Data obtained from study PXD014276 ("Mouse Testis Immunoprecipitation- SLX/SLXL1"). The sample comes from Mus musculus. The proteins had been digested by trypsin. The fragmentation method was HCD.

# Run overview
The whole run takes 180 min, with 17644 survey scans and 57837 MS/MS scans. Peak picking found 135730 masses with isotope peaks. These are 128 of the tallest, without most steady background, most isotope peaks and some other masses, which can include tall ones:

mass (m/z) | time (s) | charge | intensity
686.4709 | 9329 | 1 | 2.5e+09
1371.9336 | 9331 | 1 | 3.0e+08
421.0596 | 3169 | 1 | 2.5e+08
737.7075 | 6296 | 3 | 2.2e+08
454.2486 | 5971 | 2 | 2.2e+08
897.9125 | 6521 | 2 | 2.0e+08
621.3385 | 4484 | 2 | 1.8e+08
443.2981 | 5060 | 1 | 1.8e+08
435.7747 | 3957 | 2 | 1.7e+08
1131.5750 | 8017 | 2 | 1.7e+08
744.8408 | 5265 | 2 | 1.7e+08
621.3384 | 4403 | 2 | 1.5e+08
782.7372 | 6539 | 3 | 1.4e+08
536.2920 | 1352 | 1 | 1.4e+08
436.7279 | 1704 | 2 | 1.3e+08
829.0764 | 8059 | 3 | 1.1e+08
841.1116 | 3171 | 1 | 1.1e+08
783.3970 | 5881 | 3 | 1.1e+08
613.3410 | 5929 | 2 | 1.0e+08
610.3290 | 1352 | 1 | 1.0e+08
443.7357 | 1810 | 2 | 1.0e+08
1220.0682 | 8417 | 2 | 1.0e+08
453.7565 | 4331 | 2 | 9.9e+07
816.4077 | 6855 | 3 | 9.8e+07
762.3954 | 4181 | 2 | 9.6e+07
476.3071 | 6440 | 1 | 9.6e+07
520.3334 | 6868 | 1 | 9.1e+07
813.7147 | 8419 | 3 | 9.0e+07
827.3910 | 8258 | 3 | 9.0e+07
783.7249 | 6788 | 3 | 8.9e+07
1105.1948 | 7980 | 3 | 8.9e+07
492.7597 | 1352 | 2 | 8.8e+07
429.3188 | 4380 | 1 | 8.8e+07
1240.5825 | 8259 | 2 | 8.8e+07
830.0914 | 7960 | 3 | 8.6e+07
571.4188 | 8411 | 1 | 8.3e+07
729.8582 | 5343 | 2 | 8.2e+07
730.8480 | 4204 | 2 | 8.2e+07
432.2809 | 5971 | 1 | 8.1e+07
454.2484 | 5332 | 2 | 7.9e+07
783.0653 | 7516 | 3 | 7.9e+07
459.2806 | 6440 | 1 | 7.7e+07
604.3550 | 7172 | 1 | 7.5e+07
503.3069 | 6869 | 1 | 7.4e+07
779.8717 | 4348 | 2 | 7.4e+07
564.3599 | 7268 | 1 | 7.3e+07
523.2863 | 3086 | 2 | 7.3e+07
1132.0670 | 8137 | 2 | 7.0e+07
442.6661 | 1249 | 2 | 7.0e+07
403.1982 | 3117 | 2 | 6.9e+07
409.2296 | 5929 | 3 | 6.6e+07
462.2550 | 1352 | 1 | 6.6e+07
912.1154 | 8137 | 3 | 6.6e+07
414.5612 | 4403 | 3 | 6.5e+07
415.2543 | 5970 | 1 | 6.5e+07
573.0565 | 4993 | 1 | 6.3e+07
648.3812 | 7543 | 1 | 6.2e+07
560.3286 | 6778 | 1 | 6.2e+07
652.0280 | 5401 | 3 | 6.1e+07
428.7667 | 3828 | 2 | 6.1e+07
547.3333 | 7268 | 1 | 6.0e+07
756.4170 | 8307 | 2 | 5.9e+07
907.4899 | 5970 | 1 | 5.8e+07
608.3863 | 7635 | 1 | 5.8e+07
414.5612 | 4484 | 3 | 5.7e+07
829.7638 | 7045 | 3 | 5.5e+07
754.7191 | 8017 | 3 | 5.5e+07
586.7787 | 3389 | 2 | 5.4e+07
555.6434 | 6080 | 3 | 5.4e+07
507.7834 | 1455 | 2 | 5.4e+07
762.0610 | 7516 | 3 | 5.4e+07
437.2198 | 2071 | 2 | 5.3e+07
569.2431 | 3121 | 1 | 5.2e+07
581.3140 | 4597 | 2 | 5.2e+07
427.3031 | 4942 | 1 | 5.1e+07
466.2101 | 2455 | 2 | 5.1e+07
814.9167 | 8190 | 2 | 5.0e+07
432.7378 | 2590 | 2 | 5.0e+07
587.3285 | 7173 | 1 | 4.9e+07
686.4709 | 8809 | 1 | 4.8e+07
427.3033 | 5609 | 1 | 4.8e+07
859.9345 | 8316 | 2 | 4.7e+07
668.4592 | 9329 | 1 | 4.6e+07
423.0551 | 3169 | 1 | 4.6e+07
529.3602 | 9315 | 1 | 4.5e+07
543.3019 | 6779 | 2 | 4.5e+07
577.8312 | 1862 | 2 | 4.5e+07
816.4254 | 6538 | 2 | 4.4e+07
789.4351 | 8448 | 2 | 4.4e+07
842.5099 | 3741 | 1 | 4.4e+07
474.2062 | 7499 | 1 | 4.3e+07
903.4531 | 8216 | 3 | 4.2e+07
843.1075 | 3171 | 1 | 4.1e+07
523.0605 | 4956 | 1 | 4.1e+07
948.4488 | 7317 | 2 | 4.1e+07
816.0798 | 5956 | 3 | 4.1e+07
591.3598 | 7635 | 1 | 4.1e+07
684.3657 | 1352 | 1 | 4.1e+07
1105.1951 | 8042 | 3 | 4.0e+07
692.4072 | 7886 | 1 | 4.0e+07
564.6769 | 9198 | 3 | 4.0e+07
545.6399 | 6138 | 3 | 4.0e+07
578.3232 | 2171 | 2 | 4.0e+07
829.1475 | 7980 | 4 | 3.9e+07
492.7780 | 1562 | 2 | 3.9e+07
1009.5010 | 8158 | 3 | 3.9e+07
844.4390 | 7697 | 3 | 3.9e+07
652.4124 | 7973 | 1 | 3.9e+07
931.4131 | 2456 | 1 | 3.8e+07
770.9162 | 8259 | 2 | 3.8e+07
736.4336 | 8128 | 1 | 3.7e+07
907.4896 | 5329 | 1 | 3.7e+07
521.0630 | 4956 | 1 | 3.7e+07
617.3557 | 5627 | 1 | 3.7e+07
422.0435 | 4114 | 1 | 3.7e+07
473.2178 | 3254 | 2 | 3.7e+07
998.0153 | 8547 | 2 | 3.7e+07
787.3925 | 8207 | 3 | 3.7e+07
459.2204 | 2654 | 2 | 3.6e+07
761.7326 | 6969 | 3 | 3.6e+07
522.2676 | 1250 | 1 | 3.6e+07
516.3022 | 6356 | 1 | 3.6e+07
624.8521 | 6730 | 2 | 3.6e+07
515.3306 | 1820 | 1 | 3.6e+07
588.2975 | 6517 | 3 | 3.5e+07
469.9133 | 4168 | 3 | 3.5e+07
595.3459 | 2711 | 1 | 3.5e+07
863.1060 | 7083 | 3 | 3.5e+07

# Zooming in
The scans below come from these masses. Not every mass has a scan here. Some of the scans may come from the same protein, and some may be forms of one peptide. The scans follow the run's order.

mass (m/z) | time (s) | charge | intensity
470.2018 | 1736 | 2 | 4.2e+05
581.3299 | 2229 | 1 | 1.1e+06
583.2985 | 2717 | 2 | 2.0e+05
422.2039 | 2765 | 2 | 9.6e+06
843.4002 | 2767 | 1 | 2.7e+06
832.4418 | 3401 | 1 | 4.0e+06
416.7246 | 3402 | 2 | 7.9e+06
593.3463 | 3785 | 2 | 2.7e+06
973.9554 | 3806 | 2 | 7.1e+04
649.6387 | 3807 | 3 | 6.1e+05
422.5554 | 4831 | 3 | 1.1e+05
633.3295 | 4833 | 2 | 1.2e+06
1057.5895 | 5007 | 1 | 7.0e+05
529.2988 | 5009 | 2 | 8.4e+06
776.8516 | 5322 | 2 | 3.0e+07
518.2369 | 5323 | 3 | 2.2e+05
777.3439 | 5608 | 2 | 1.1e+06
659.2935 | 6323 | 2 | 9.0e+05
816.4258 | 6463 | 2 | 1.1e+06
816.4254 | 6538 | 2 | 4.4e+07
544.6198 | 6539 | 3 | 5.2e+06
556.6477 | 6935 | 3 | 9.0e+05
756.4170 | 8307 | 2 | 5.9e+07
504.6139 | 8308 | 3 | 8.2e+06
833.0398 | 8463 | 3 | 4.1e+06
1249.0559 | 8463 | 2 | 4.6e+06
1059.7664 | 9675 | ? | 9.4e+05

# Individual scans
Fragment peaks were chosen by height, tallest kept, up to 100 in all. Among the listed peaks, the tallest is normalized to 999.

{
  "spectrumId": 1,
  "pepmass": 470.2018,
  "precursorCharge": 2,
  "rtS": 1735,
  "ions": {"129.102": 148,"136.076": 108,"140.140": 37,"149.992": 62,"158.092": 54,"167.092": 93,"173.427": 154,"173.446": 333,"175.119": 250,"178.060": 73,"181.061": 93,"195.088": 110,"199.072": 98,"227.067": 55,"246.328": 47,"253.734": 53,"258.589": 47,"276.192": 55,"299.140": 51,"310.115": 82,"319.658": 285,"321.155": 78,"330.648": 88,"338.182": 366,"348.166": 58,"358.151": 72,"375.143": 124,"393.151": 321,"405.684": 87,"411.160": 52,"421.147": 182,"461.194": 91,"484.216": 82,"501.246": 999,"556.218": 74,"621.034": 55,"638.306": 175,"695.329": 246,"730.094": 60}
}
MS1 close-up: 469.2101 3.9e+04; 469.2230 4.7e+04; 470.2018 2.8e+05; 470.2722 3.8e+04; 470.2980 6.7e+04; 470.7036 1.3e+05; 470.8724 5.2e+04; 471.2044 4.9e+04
Leading candidate: EDGHYYR
Probability: 99%
Lower-ranked matches: none in contention
Peak labels:
175.119: y1+
338.182: y2+
501.246: y3+
638.306: y4+
319.658: y4++
695.329: y5+
348.166: y5++
405.684: y6++
158.092: y1-NH3+
321.155: y2-NH3+
484.216: y3-NH3+
227.067: b2-H2O+
421.147: b4-H2O+
461.194: precursor-H2O++
167.092: int GH-CO
195.088: int GH
310.115: int DGH
358.151: int GHY
136.076: imm. Y

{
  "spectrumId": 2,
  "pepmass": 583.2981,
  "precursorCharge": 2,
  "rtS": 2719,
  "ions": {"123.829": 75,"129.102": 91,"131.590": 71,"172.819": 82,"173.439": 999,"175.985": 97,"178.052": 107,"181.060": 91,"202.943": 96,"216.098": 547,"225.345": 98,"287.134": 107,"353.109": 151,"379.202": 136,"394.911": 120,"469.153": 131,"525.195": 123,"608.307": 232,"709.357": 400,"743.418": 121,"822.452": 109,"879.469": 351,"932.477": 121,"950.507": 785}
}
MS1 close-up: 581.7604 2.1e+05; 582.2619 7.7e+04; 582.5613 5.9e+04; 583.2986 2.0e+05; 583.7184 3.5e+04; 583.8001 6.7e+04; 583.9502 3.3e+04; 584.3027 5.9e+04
Leading candidate: SQAGLTTQTMK
Probability: 99%
Lower-ranked matches: none in contention
Peak labels:
379.202: y3+
608.307: y5+
709.357: y6+
822.452: y7+
879.469: y8+
950.507: y9+
216.098: b2+
287.134: b3+
129.102: y1-H2O+
932.477: y9-H2O+

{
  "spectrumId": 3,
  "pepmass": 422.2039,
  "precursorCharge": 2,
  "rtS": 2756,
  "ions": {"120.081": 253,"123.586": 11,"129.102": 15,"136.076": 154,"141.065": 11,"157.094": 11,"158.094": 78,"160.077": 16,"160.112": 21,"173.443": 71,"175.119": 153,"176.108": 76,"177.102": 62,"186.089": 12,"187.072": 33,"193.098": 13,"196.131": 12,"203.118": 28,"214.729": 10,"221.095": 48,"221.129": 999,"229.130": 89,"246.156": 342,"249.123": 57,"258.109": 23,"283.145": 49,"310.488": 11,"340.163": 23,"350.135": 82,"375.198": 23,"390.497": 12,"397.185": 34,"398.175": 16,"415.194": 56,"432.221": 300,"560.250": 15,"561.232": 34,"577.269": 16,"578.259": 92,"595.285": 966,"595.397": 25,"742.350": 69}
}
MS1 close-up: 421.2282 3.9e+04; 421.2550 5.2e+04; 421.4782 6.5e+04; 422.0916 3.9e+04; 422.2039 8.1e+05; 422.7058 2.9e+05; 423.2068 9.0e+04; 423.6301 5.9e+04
Leading candidate: TFYGEAR
Probability: 99%
Lower-ranked matches: none in contention
Peak labels:
175.119: y1+
246.156: y2+
375.198: y3+
432.221: y4+
595.285: y5+
742.350: y6+
249.123: b2+
158.094: y1-NH3+
229.130: y2-NH3+
415.194: y4-NH3+
577.269: y5-H2O+
578.259: y5-NH3+
221.129: a2+
187.072: int GE
258.109: int GEA
350.135: int YGE
120.081: imm. F
136.076: imm. Y

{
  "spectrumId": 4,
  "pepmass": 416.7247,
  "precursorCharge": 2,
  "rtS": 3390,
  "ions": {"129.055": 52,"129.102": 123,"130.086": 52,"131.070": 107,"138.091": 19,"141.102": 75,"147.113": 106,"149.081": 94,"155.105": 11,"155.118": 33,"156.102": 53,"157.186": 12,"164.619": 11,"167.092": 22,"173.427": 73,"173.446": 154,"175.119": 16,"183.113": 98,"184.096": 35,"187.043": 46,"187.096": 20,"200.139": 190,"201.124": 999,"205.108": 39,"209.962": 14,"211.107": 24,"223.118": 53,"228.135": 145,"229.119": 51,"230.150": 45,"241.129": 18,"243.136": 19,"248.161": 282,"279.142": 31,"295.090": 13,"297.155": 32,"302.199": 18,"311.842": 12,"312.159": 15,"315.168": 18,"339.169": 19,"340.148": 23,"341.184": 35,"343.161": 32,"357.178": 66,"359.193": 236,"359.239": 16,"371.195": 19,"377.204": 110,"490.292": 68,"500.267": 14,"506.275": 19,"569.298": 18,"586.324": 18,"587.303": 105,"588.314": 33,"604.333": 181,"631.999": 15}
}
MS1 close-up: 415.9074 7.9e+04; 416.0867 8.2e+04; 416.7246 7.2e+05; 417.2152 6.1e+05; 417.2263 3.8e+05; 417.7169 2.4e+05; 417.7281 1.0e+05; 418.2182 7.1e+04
Leading candidate: DLNIETK
Probability: 98%
Lower-ranked matches: none in contention
Peak labels:
147.113: y1+
248.161: y2+
377.204: y3+
490.292: y4+
604.333: y5+
229.119: b2+
343.161: b3+
129.102: y1-H2O+
130.086: y1-NH3+
230.150: y2-H2O+
359.193: y3-H2O+
586.324: y5-H2O+
587.303: y5-NH3+
211.107: b2-H2O+
201.124: a2+
315.168: a3+
200.139: int LN-CO
228.135: int LN
243.136: int IE
339.169: int NIE-H2O
357.178: int NIE

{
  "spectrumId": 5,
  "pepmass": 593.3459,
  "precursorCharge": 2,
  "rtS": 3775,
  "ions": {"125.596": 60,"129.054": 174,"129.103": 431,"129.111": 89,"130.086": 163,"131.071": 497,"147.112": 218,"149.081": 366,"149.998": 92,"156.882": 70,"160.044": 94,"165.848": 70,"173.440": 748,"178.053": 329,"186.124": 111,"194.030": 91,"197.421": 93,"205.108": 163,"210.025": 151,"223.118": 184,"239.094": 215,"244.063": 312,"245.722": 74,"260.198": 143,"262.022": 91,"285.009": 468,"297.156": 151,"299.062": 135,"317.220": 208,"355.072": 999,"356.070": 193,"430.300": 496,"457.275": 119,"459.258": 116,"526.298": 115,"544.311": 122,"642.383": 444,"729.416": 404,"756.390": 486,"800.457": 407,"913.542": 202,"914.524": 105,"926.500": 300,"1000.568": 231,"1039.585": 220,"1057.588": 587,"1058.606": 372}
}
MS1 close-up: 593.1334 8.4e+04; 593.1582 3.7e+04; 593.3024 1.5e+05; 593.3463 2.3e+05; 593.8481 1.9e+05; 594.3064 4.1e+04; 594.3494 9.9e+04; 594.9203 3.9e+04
Leading candidate: KGSLASPDLGLK
Probability: 99%
Lower-ranked matches: none in contention
Peak labels:
147.112: y1+
260.198: y2+
317.220: y3+
430.300: y4+
642.383: y6+
729.416: y7+
800.457: y8+
913.542: y9+
1000.568: y10+
1057.588: y11+
186.124: b2+
457.275: b5+
544.311: b6+
756.390: b8+
926.500: b10+
1039.585: b11+
129.103: y1-H2O+
130.086: y1-NH3+
526.298: b6-H2O+

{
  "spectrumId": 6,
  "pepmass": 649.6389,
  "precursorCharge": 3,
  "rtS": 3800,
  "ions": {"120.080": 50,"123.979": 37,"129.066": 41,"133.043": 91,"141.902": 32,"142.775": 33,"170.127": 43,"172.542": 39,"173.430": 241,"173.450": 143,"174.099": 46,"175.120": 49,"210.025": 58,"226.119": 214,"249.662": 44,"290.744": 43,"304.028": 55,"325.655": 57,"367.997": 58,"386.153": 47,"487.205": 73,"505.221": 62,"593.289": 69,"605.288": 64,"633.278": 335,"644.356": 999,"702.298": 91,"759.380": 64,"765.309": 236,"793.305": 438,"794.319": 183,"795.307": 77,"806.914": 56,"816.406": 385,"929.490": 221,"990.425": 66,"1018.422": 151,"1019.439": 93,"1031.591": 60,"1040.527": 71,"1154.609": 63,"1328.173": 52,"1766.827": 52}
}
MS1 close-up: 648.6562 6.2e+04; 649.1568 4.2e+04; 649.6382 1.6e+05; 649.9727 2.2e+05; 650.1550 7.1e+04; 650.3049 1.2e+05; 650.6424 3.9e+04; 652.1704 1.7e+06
Leading candidate: RSC(cam)TQC(cam)PQIGDPC(cam)IVR
Probability: 99%
Lower-ranked matches: none in contention
Peak labels:
175.120: y1+
644.356: y5+
759.380: y6+
816.406: y7+
929.490: y8+
1154.609: y10+
505.221: b4+
633.278: b5+
793.305: b6+
1018.422: b8+
1040.527: y9-NH3+
487.205: b4-H2O+
605.288: a5+
990.425: a8+
226.119: int PQ
386.153: int QC(cam)P
133.043: imm. C(cam)

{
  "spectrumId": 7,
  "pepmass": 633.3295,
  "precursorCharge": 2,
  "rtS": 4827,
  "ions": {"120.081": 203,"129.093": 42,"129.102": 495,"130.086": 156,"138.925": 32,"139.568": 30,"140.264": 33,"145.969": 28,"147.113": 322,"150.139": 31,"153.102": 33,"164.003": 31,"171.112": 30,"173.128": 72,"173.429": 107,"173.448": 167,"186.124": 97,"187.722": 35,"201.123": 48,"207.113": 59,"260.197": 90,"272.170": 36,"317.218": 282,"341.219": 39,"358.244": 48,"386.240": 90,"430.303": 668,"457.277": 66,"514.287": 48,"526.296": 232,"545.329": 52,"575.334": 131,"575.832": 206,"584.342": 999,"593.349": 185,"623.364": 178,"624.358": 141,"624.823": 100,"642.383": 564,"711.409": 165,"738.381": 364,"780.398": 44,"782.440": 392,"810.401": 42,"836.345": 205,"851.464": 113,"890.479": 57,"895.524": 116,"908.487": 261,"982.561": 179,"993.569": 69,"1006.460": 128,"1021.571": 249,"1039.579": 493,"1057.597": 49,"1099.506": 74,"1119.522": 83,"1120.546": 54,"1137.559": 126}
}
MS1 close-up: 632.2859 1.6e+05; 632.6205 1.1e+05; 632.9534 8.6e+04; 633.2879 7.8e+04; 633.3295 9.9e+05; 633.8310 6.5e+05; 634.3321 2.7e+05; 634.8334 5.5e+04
Against scan 5, the neutral mass is about 79.97 Da heavier. Shared peaks include that scan's b2+, b5+, y1+, y2+, y3+, y4+ and y6+. Shifted by that mass: that scan's b10+ to 1006.460, y11+ to 1137.559.
Leading candidate: KGSLAS(ph)PDLGLK
Probability: 99%
Lower-ranked matches: none in contention
Peak labels:
147.113: y1+
260.197: y2+
317.218: y3+
430.303: y4+
545.329: y5+
642.383: y6+
1137.559: y11+
186.124: b2+
386.240: b4+
457.277: b5+
1006.460: b10+
129.102: y1-H2O+
130.086: y1-NH3+
711.409: y7-H3PO4+
782.440: y8-H3PO4+
895.524: y9-H3PO4+
982.561: y10-H3PO4+
1039.579: y11-H3PO4+
526.296: b6-H3PO4+
738.381: b8-H3PO4+
851.464: b9-H3PO4+
908.487: b10-H3PO4+
1021.571: b11-H3PO4+
358.244: a4+
584.342: precursor-H3PO4++
171.112: int LG
173.128: int SL-CO
201.123: int SL

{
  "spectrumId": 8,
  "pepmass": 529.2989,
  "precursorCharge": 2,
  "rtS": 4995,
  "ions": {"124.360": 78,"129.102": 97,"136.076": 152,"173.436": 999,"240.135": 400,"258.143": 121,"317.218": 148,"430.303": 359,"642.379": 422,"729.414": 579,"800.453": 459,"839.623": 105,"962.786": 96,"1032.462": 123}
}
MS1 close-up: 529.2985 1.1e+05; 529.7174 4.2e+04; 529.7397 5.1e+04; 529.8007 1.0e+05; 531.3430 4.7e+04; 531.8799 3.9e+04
Compared with scan 5, the neutral mass is about 128.09 Da lighter. Recurring here: that scan's y3+, y4+, y6+, y7+ and y8+.
Leading candidate: GSLASPDLGLK
Probability: 99%
Lower-ranked matches: none in contention
Peak labels:
317.218: y3+
430.303: y4+
642.379: y6+
729.414: y7+
800.453: y8+
258.143: b3+
129.102: y1-H2O+
240.135: b3-H2O+

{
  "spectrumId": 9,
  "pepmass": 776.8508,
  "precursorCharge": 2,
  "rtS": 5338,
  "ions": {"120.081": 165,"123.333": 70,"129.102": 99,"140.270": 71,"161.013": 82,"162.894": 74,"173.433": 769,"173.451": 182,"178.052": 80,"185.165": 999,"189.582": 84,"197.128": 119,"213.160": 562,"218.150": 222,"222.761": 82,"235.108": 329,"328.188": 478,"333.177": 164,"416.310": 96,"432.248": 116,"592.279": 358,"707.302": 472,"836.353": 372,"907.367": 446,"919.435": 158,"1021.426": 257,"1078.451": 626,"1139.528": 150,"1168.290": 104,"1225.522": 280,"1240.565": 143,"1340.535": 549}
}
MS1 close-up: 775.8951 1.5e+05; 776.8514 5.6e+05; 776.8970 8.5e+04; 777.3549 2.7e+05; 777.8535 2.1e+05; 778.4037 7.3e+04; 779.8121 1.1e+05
Leading candidate: LVDFGNAEDC(cam)VDAK
Probability: 99%
Lower-ranked matches: none in contention
Peak labels:
218.150: y2+
333.177: y3+
432.248: y4+
592.279: y5+
707.302: y6+
836.353: y7+
907.367: y8+
1021.426: y9+
1078.451: y10+
1225.522: y11+
1340.535: y12+
213.160: b2+
328.188: b3+
129.102: y1-H2O+
185.165: a2+
120.081: imm. F

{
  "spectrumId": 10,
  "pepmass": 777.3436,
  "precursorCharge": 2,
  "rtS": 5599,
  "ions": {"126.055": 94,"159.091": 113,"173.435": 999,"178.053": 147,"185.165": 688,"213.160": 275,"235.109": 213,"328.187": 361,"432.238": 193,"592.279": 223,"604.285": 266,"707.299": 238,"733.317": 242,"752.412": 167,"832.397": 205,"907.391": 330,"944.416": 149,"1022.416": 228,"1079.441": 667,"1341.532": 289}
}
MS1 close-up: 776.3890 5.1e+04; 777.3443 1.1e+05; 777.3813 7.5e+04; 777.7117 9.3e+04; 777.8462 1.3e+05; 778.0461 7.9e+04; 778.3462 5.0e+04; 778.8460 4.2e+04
Against scan 9, this peptide measures about 0.99 Da heavier. The peaks in common include that scan's b2+, b3+, y4+, y5+ and y6+. Moved by the same mass: that scan's y9+ to 1022.416, y10+ to 1079.441, y12+ to 1341.532.
Leading candidate: LVDFGN(deam)AEDC(cam)VDAK
Probability: 99%
Lower-ranked matches: none in contention
Peak labels:
432.238: y4+
592.279: y5+
707.299: y6+
907.391: y8+
1022.416: y9+
1079.441: y10+
1341.532: y12+
213.160: b2+
328.187: b3+
944.416: b9-H2O+
185.165: a2+

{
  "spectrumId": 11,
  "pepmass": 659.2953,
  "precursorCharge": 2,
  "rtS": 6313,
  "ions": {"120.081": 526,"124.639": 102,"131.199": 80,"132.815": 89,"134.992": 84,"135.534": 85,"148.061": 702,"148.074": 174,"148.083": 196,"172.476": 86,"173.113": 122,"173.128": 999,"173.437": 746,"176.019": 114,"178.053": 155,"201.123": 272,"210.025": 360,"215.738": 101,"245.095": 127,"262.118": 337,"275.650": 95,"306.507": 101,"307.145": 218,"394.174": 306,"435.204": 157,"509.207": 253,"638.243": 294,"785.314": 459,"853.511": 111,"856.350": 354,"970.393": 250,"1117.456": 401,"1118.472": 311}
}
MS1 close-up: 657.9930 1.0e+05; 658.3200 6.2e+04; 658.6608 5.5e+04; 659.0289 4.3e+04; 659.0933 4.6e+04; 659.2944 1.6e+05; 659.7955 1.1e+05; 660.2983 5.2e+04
Leading candidate: SIFNAFEN(deam)SC(cam)K
Probability: 99%
Lower-ranked matches: none in contention
Peak labels:
307.145: y2+
394.174: y3+
509.207: y4+
638.243: y5+
785.314: y6+
856.350: y7+
970.393: y8+
1117.456: y9+
201.123: b2+
173.128: a2+
262.118: int FN
120.081: imm. F

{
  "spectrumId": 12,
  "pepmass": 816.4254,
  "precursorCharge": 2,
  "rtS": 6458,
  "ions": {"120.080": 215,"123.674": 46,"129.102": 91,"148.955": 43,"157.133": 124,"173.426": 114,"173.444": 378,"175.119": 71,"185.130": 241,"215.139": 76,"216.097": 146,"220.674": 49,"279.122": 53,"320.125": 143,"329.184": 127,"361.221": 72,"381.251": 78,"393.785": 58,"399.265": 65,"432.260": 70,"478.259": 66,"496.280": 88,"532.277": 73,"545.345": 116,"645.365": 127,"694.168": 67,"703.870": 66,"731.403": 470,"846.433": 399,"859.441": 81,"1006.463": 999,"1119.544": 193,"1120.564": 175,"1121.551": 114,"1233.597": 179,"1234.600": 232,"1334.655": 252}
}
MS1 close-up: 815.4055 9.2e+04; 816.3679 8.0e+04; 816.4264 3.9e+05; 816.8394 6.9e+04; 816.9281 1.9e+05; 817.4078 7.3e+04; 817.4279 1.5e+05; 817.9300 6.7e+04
Leading candidate: ALITNIC(cam)DGELASVR
Probability: 99%
Lower-ranked matches: none in contention
Peak labels:
175.119: y1+
361.221: y3+
432.260: y4+
545.345: y5+
731.403: y7+
846.433: y8+
1006.463: y9+
1119.544: y10+
1233.597: y11+
1334.655: y12+
185.130: b2+
399.265: b4+
381.251: b4-H2O+
496.280: b5-NH3+
157.133: a2+
215.139: int IT
216.097: int TN
329.184: int ITN
1234.600: y11+ M+1

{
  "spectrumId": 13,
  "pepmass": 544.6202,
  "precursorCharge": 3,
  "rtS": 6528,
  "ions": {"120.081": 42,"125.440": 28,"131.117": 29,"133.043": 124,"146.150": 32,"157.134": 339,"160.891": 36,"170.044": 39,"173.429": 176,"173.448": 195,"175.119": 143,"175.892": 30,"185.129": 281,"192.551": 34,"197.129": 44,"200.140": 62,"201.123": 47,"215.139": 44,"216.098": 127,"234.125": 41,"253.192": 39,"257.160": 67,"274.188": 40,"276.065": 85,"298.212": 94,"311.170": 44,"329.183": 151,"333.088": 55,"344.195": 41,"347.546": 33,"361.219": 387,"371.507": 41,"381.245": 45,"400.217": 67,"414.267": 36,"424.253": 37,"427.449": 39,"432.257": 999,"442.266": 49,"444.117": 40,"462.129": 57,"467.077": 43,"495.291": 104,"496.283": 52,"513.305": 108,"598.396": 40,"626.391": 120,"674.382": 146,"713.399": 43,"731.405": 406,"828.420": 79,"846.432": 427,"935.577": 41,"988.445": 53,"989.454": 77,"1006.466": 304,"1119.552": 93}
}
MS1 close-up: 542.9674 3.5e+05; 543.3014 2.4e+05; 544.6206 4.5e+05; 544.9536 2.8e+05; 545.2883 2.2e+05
The same neutral mass as scan 12, at another charge. The peaks in common include scan 12's b2+, y1+, y3+, y4+, y7+, y8+, y9+ and y10+.
Leading candidate: ALITNIC(cam)DGELASVR
Probability: 99%
Lower-ranked matches: none in contention
Peak labels:
175.119: y1+
274.188: y2+
361.219: y3+
432.257: y4+
674.382: y6+
731.405: y7+
846.432: y8+
1006.466: y9+
1119.552: y10+
185.129: b2+
298.212: b3+
513.305: b5+
626.391: b6+
257.160: y2-NH3+
344.195: y3-NH3+
329.183: y6-NH3++
713.399: y7-H2O+
828.420: y8-H2O+
988.445: y9-H2O+
381.245: b4-H2O+
495.291: b5-H2O+
496.283: b5-NH3+
157.134: a2+
598.396: a6+
197.129: int IT-H2O
215.139: int IT
216.098: int TN
276.065: int C(cam)D
333.088: int C(cam)DG
442.266: int LITN
462.129: int C(cam)DGE
133.043: imm. C(cam)

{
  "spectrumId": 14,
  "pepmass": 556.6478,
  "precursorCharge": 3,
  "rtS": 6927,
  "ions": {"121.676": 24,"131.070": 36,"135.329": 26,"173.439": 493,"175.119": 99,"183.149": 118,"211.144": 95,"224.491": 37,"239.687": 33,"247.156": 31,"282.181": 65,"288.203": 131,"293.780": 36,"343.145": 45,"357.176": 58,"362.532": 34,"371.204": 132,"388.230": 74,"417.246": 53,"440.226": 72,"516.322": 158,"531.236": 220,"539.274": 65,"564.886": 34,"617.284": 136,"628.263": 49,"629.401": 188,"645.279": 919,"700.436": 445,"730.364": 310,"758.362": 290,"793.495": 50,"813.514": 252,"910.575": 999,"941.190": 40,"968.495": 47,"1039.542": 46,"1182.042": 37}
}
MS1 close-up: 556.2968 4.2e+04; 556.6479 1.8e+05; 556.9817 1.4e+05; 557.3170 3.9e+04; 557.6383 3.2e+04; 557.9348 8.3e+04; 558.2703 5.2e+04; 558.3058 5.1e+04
Leading candidate: RDVC(cam)NIPLAIVELR
Probability: 99%
Lower-ranked matches: none in contention
Peak labels:
175.119: y1+
288.203: y2+
417.246: y3+
516.322: y4+
629.401: y5+
700.436: y6+
813.514: y7+
910.575: y8+
371.204: b3+
531.236: b4+
645.279: b5+
758.362: b6+
968.495: b8+
1039.542: b9+
617.284: a5+
730.364: a6+
183.149: int IP-CO
211.144: int IP
282.181: int PLA

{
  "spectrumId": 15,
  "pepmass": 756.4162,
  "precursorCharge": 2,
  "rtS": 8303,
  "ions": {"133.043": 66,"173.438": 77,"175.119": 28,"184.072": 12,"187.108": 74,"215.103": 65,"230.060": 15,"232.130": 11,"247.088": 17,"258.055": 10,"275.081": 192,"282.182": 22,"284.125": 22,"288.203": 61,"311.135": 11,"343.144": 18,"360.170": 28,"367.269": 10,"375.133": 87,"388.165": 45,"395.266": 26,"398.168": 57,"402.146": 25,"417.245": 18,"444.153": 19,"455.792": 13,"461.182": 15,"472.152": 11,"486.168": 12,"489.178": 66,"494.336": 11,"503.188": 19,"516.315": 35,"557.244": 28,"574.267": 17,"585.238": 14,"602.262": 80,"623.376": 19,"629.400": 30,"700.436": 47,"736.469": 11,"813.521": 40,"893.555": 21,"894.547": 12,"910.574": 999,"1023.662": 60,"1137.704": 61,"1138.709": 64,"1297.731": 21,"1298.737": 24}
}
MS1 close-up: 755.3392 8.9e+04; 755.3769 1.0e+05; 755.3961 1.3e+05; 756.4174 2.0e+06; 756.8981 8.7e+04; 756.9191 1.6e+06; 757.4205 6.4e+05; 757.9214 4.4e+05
Relative to scan 14, this peptide measures about 156.10 Da lighter. Recurring here: scan 14's y1+, y2+, y3+, y4+, y5+, y6+, y7+ and y8+. Moved by the same mass: scan 14's b3+ to 215.103 (b2+ here), b4+ to 375.133 (b3+ here), b5+ to 489.178 (b4+ here), b6+ to 602.262 (b5+ here).
Leading candidate: DVC(cam)NIPLAIVELR
Probability: 99%
Lower-ranked matches: none in contention
Peak labels:
175.119: y1+
288.203: y2+
417.245: y3+
516.315: y4+
629.400: y5+
700.436: y6+
813.521: y7+
910.574: y8+
455.792: y8++
1023.662: y9+
1137.704: y10+
1297.731: y11+
215.103: b2+
375.133: b3+
489.178: b4+
602.262: b5+
893.555: y8-NH3+
472.152: b4-NH3+
585.238: b5-NH3+
187.108: a2+
461.182: a4+
574.267: a5+
247.088: int C(cam)N-CO
275.081: int C(cam)N
282.182: int PLA
388.165: int C(cam)NI
395.266: int IPLA
494.336: int PLAIV
623.376: int PLAIVE
133.043: imm. C(cam)
1138.709: y10+ M+1
1298.737: y11+ M+1

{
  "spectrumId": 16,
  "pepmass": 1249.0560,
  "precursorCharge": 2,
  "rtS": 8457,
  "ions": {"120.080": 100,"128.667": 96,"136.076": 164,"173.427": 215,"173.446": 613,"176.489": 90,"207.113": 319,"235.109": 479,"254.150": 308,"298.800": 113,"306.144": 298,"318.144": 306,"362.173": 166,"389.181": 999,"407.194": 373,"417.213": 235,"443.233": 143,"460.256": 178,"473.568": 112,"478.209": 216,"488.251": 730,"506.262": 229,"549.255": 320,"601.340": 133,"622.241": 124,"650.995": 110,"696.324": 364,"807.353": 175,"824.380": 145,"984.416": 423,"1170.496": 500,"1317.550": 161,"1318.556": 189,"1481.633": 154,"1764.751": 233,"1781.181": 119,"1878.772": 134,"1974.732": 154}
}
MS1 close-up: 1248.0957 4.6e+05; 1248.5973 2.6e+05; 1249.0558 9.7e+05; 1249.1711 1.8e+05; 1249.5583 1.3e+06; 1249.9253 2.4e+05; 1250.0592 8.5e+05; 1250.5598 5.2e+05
Leading candidate: AYATVIDGPEYFWC(cam)QFADSEK
Probability: 99%
Lower-ranked matches: none in contention
Peak labels:
549.255: y5+
696.324: y6+
824.380: y7+
984.416: y8+
1170.496: y9+
1317.550: y10+
1878.772: y15+
235.109: b2+
306.144: b3+
407.194: b4+
506.262: b5+
807.353: y7-NH3+
389.181: b4-H2O+
488.251: b5-H2O+
601.340: b6-H2O+
207.113: a2+
120.080: imm. F
136.076: imm. Y
1318.556: y10+ M+1

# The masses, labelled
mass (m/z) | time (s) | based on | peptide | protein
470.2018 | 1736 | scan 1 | EDGHYYR | Tdrd6
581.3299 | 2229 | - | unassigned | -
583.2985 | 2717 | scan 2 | SQAGLTTQTMK | Tdrd6
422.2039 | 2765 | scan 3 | TFYGEAR | Tdrd6
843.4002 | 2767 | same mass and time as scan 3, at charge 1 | TFYGEAR | Tdrd6
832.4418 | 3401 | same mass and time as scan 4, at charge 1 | DLNIETK | Tdrd6
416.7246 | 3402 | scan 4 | DLNIETK | Tdrd6
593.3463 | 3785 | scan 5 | KGSLASPDLGLK | Tdrd6
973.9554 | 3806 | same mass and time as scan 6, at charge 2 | RSC(cam)TQC(cam)PQIGDPC(cam)IVR | Tdrd6
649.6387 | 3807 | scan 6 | RSC(cam)TQC(cam)PQIGDPC(cam)IVR | Tdrd6
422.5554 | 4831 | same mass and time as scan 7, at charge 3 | KGSLAS(ph)PDLGLK | Tdrd6
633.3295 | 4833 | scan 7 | KGSLAS(ph)PDLGLK | Tdrd6
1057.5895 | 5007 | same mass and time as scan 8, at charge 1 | GSLASPDLGLK | Tdrd6
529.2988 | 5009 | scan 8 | GSLASPDLGLK | Tdrd6
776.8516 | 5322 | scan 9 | LVDFGNAEDC(cam)VDAK | Tdrd6
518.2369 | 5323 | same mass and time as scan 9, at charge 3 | LVDFGNAEDC(cam)VDAK | Tdrd6
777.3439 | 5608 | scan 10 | LVDFGN(deam)AEDC(cam)VDAK | Tdrd6
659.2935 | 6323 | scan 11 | SIFNAFEN(deam)SC(cam)K | Tdrd6
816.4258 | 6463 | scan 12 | ALITNIC(cam)DGELASVR | Tdrd6
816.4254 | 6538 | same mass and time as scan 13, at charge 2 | ALITNIC(cam)DGELASVR | Tdrd6
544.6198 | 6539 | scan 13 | ALITNIC(cam)DGELASVR | Tdrd6
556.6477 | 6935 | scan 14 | RDVC(cam)NIPLAIVELR | Tdrd6
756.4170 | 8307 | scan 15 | DVC(cam)NIPLAIVELR | Tdrd6
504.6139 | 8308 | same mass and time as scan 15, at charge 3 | DVC(cam)NIPLAIVELR | Tdrd6
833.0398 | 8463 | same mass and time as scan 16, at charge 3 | AYATVIDGPEYFWC(cam)QFADSEK | Tdrd6
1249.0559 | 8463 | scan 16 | AYATVIDGPEYFWC(cam)QFADSEK | Tdrd6
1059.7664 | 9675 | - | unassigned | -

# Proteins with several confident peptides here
- Scans 1, 2, 3, 4, 5, 6, 7, 8, 9, 10, 11, 12, 13, 14, 15 and 16: 13 peptides of Tudor domain-containing protein 6 (Tdrd6, P61407). These scans cover residues 1486-1496, 1526-1546, 1565-1580, 1583-1618, 1675-1688, 1721-1732, 1743-1749, 1760-1766 and 1777-1787 of its 2134 residues.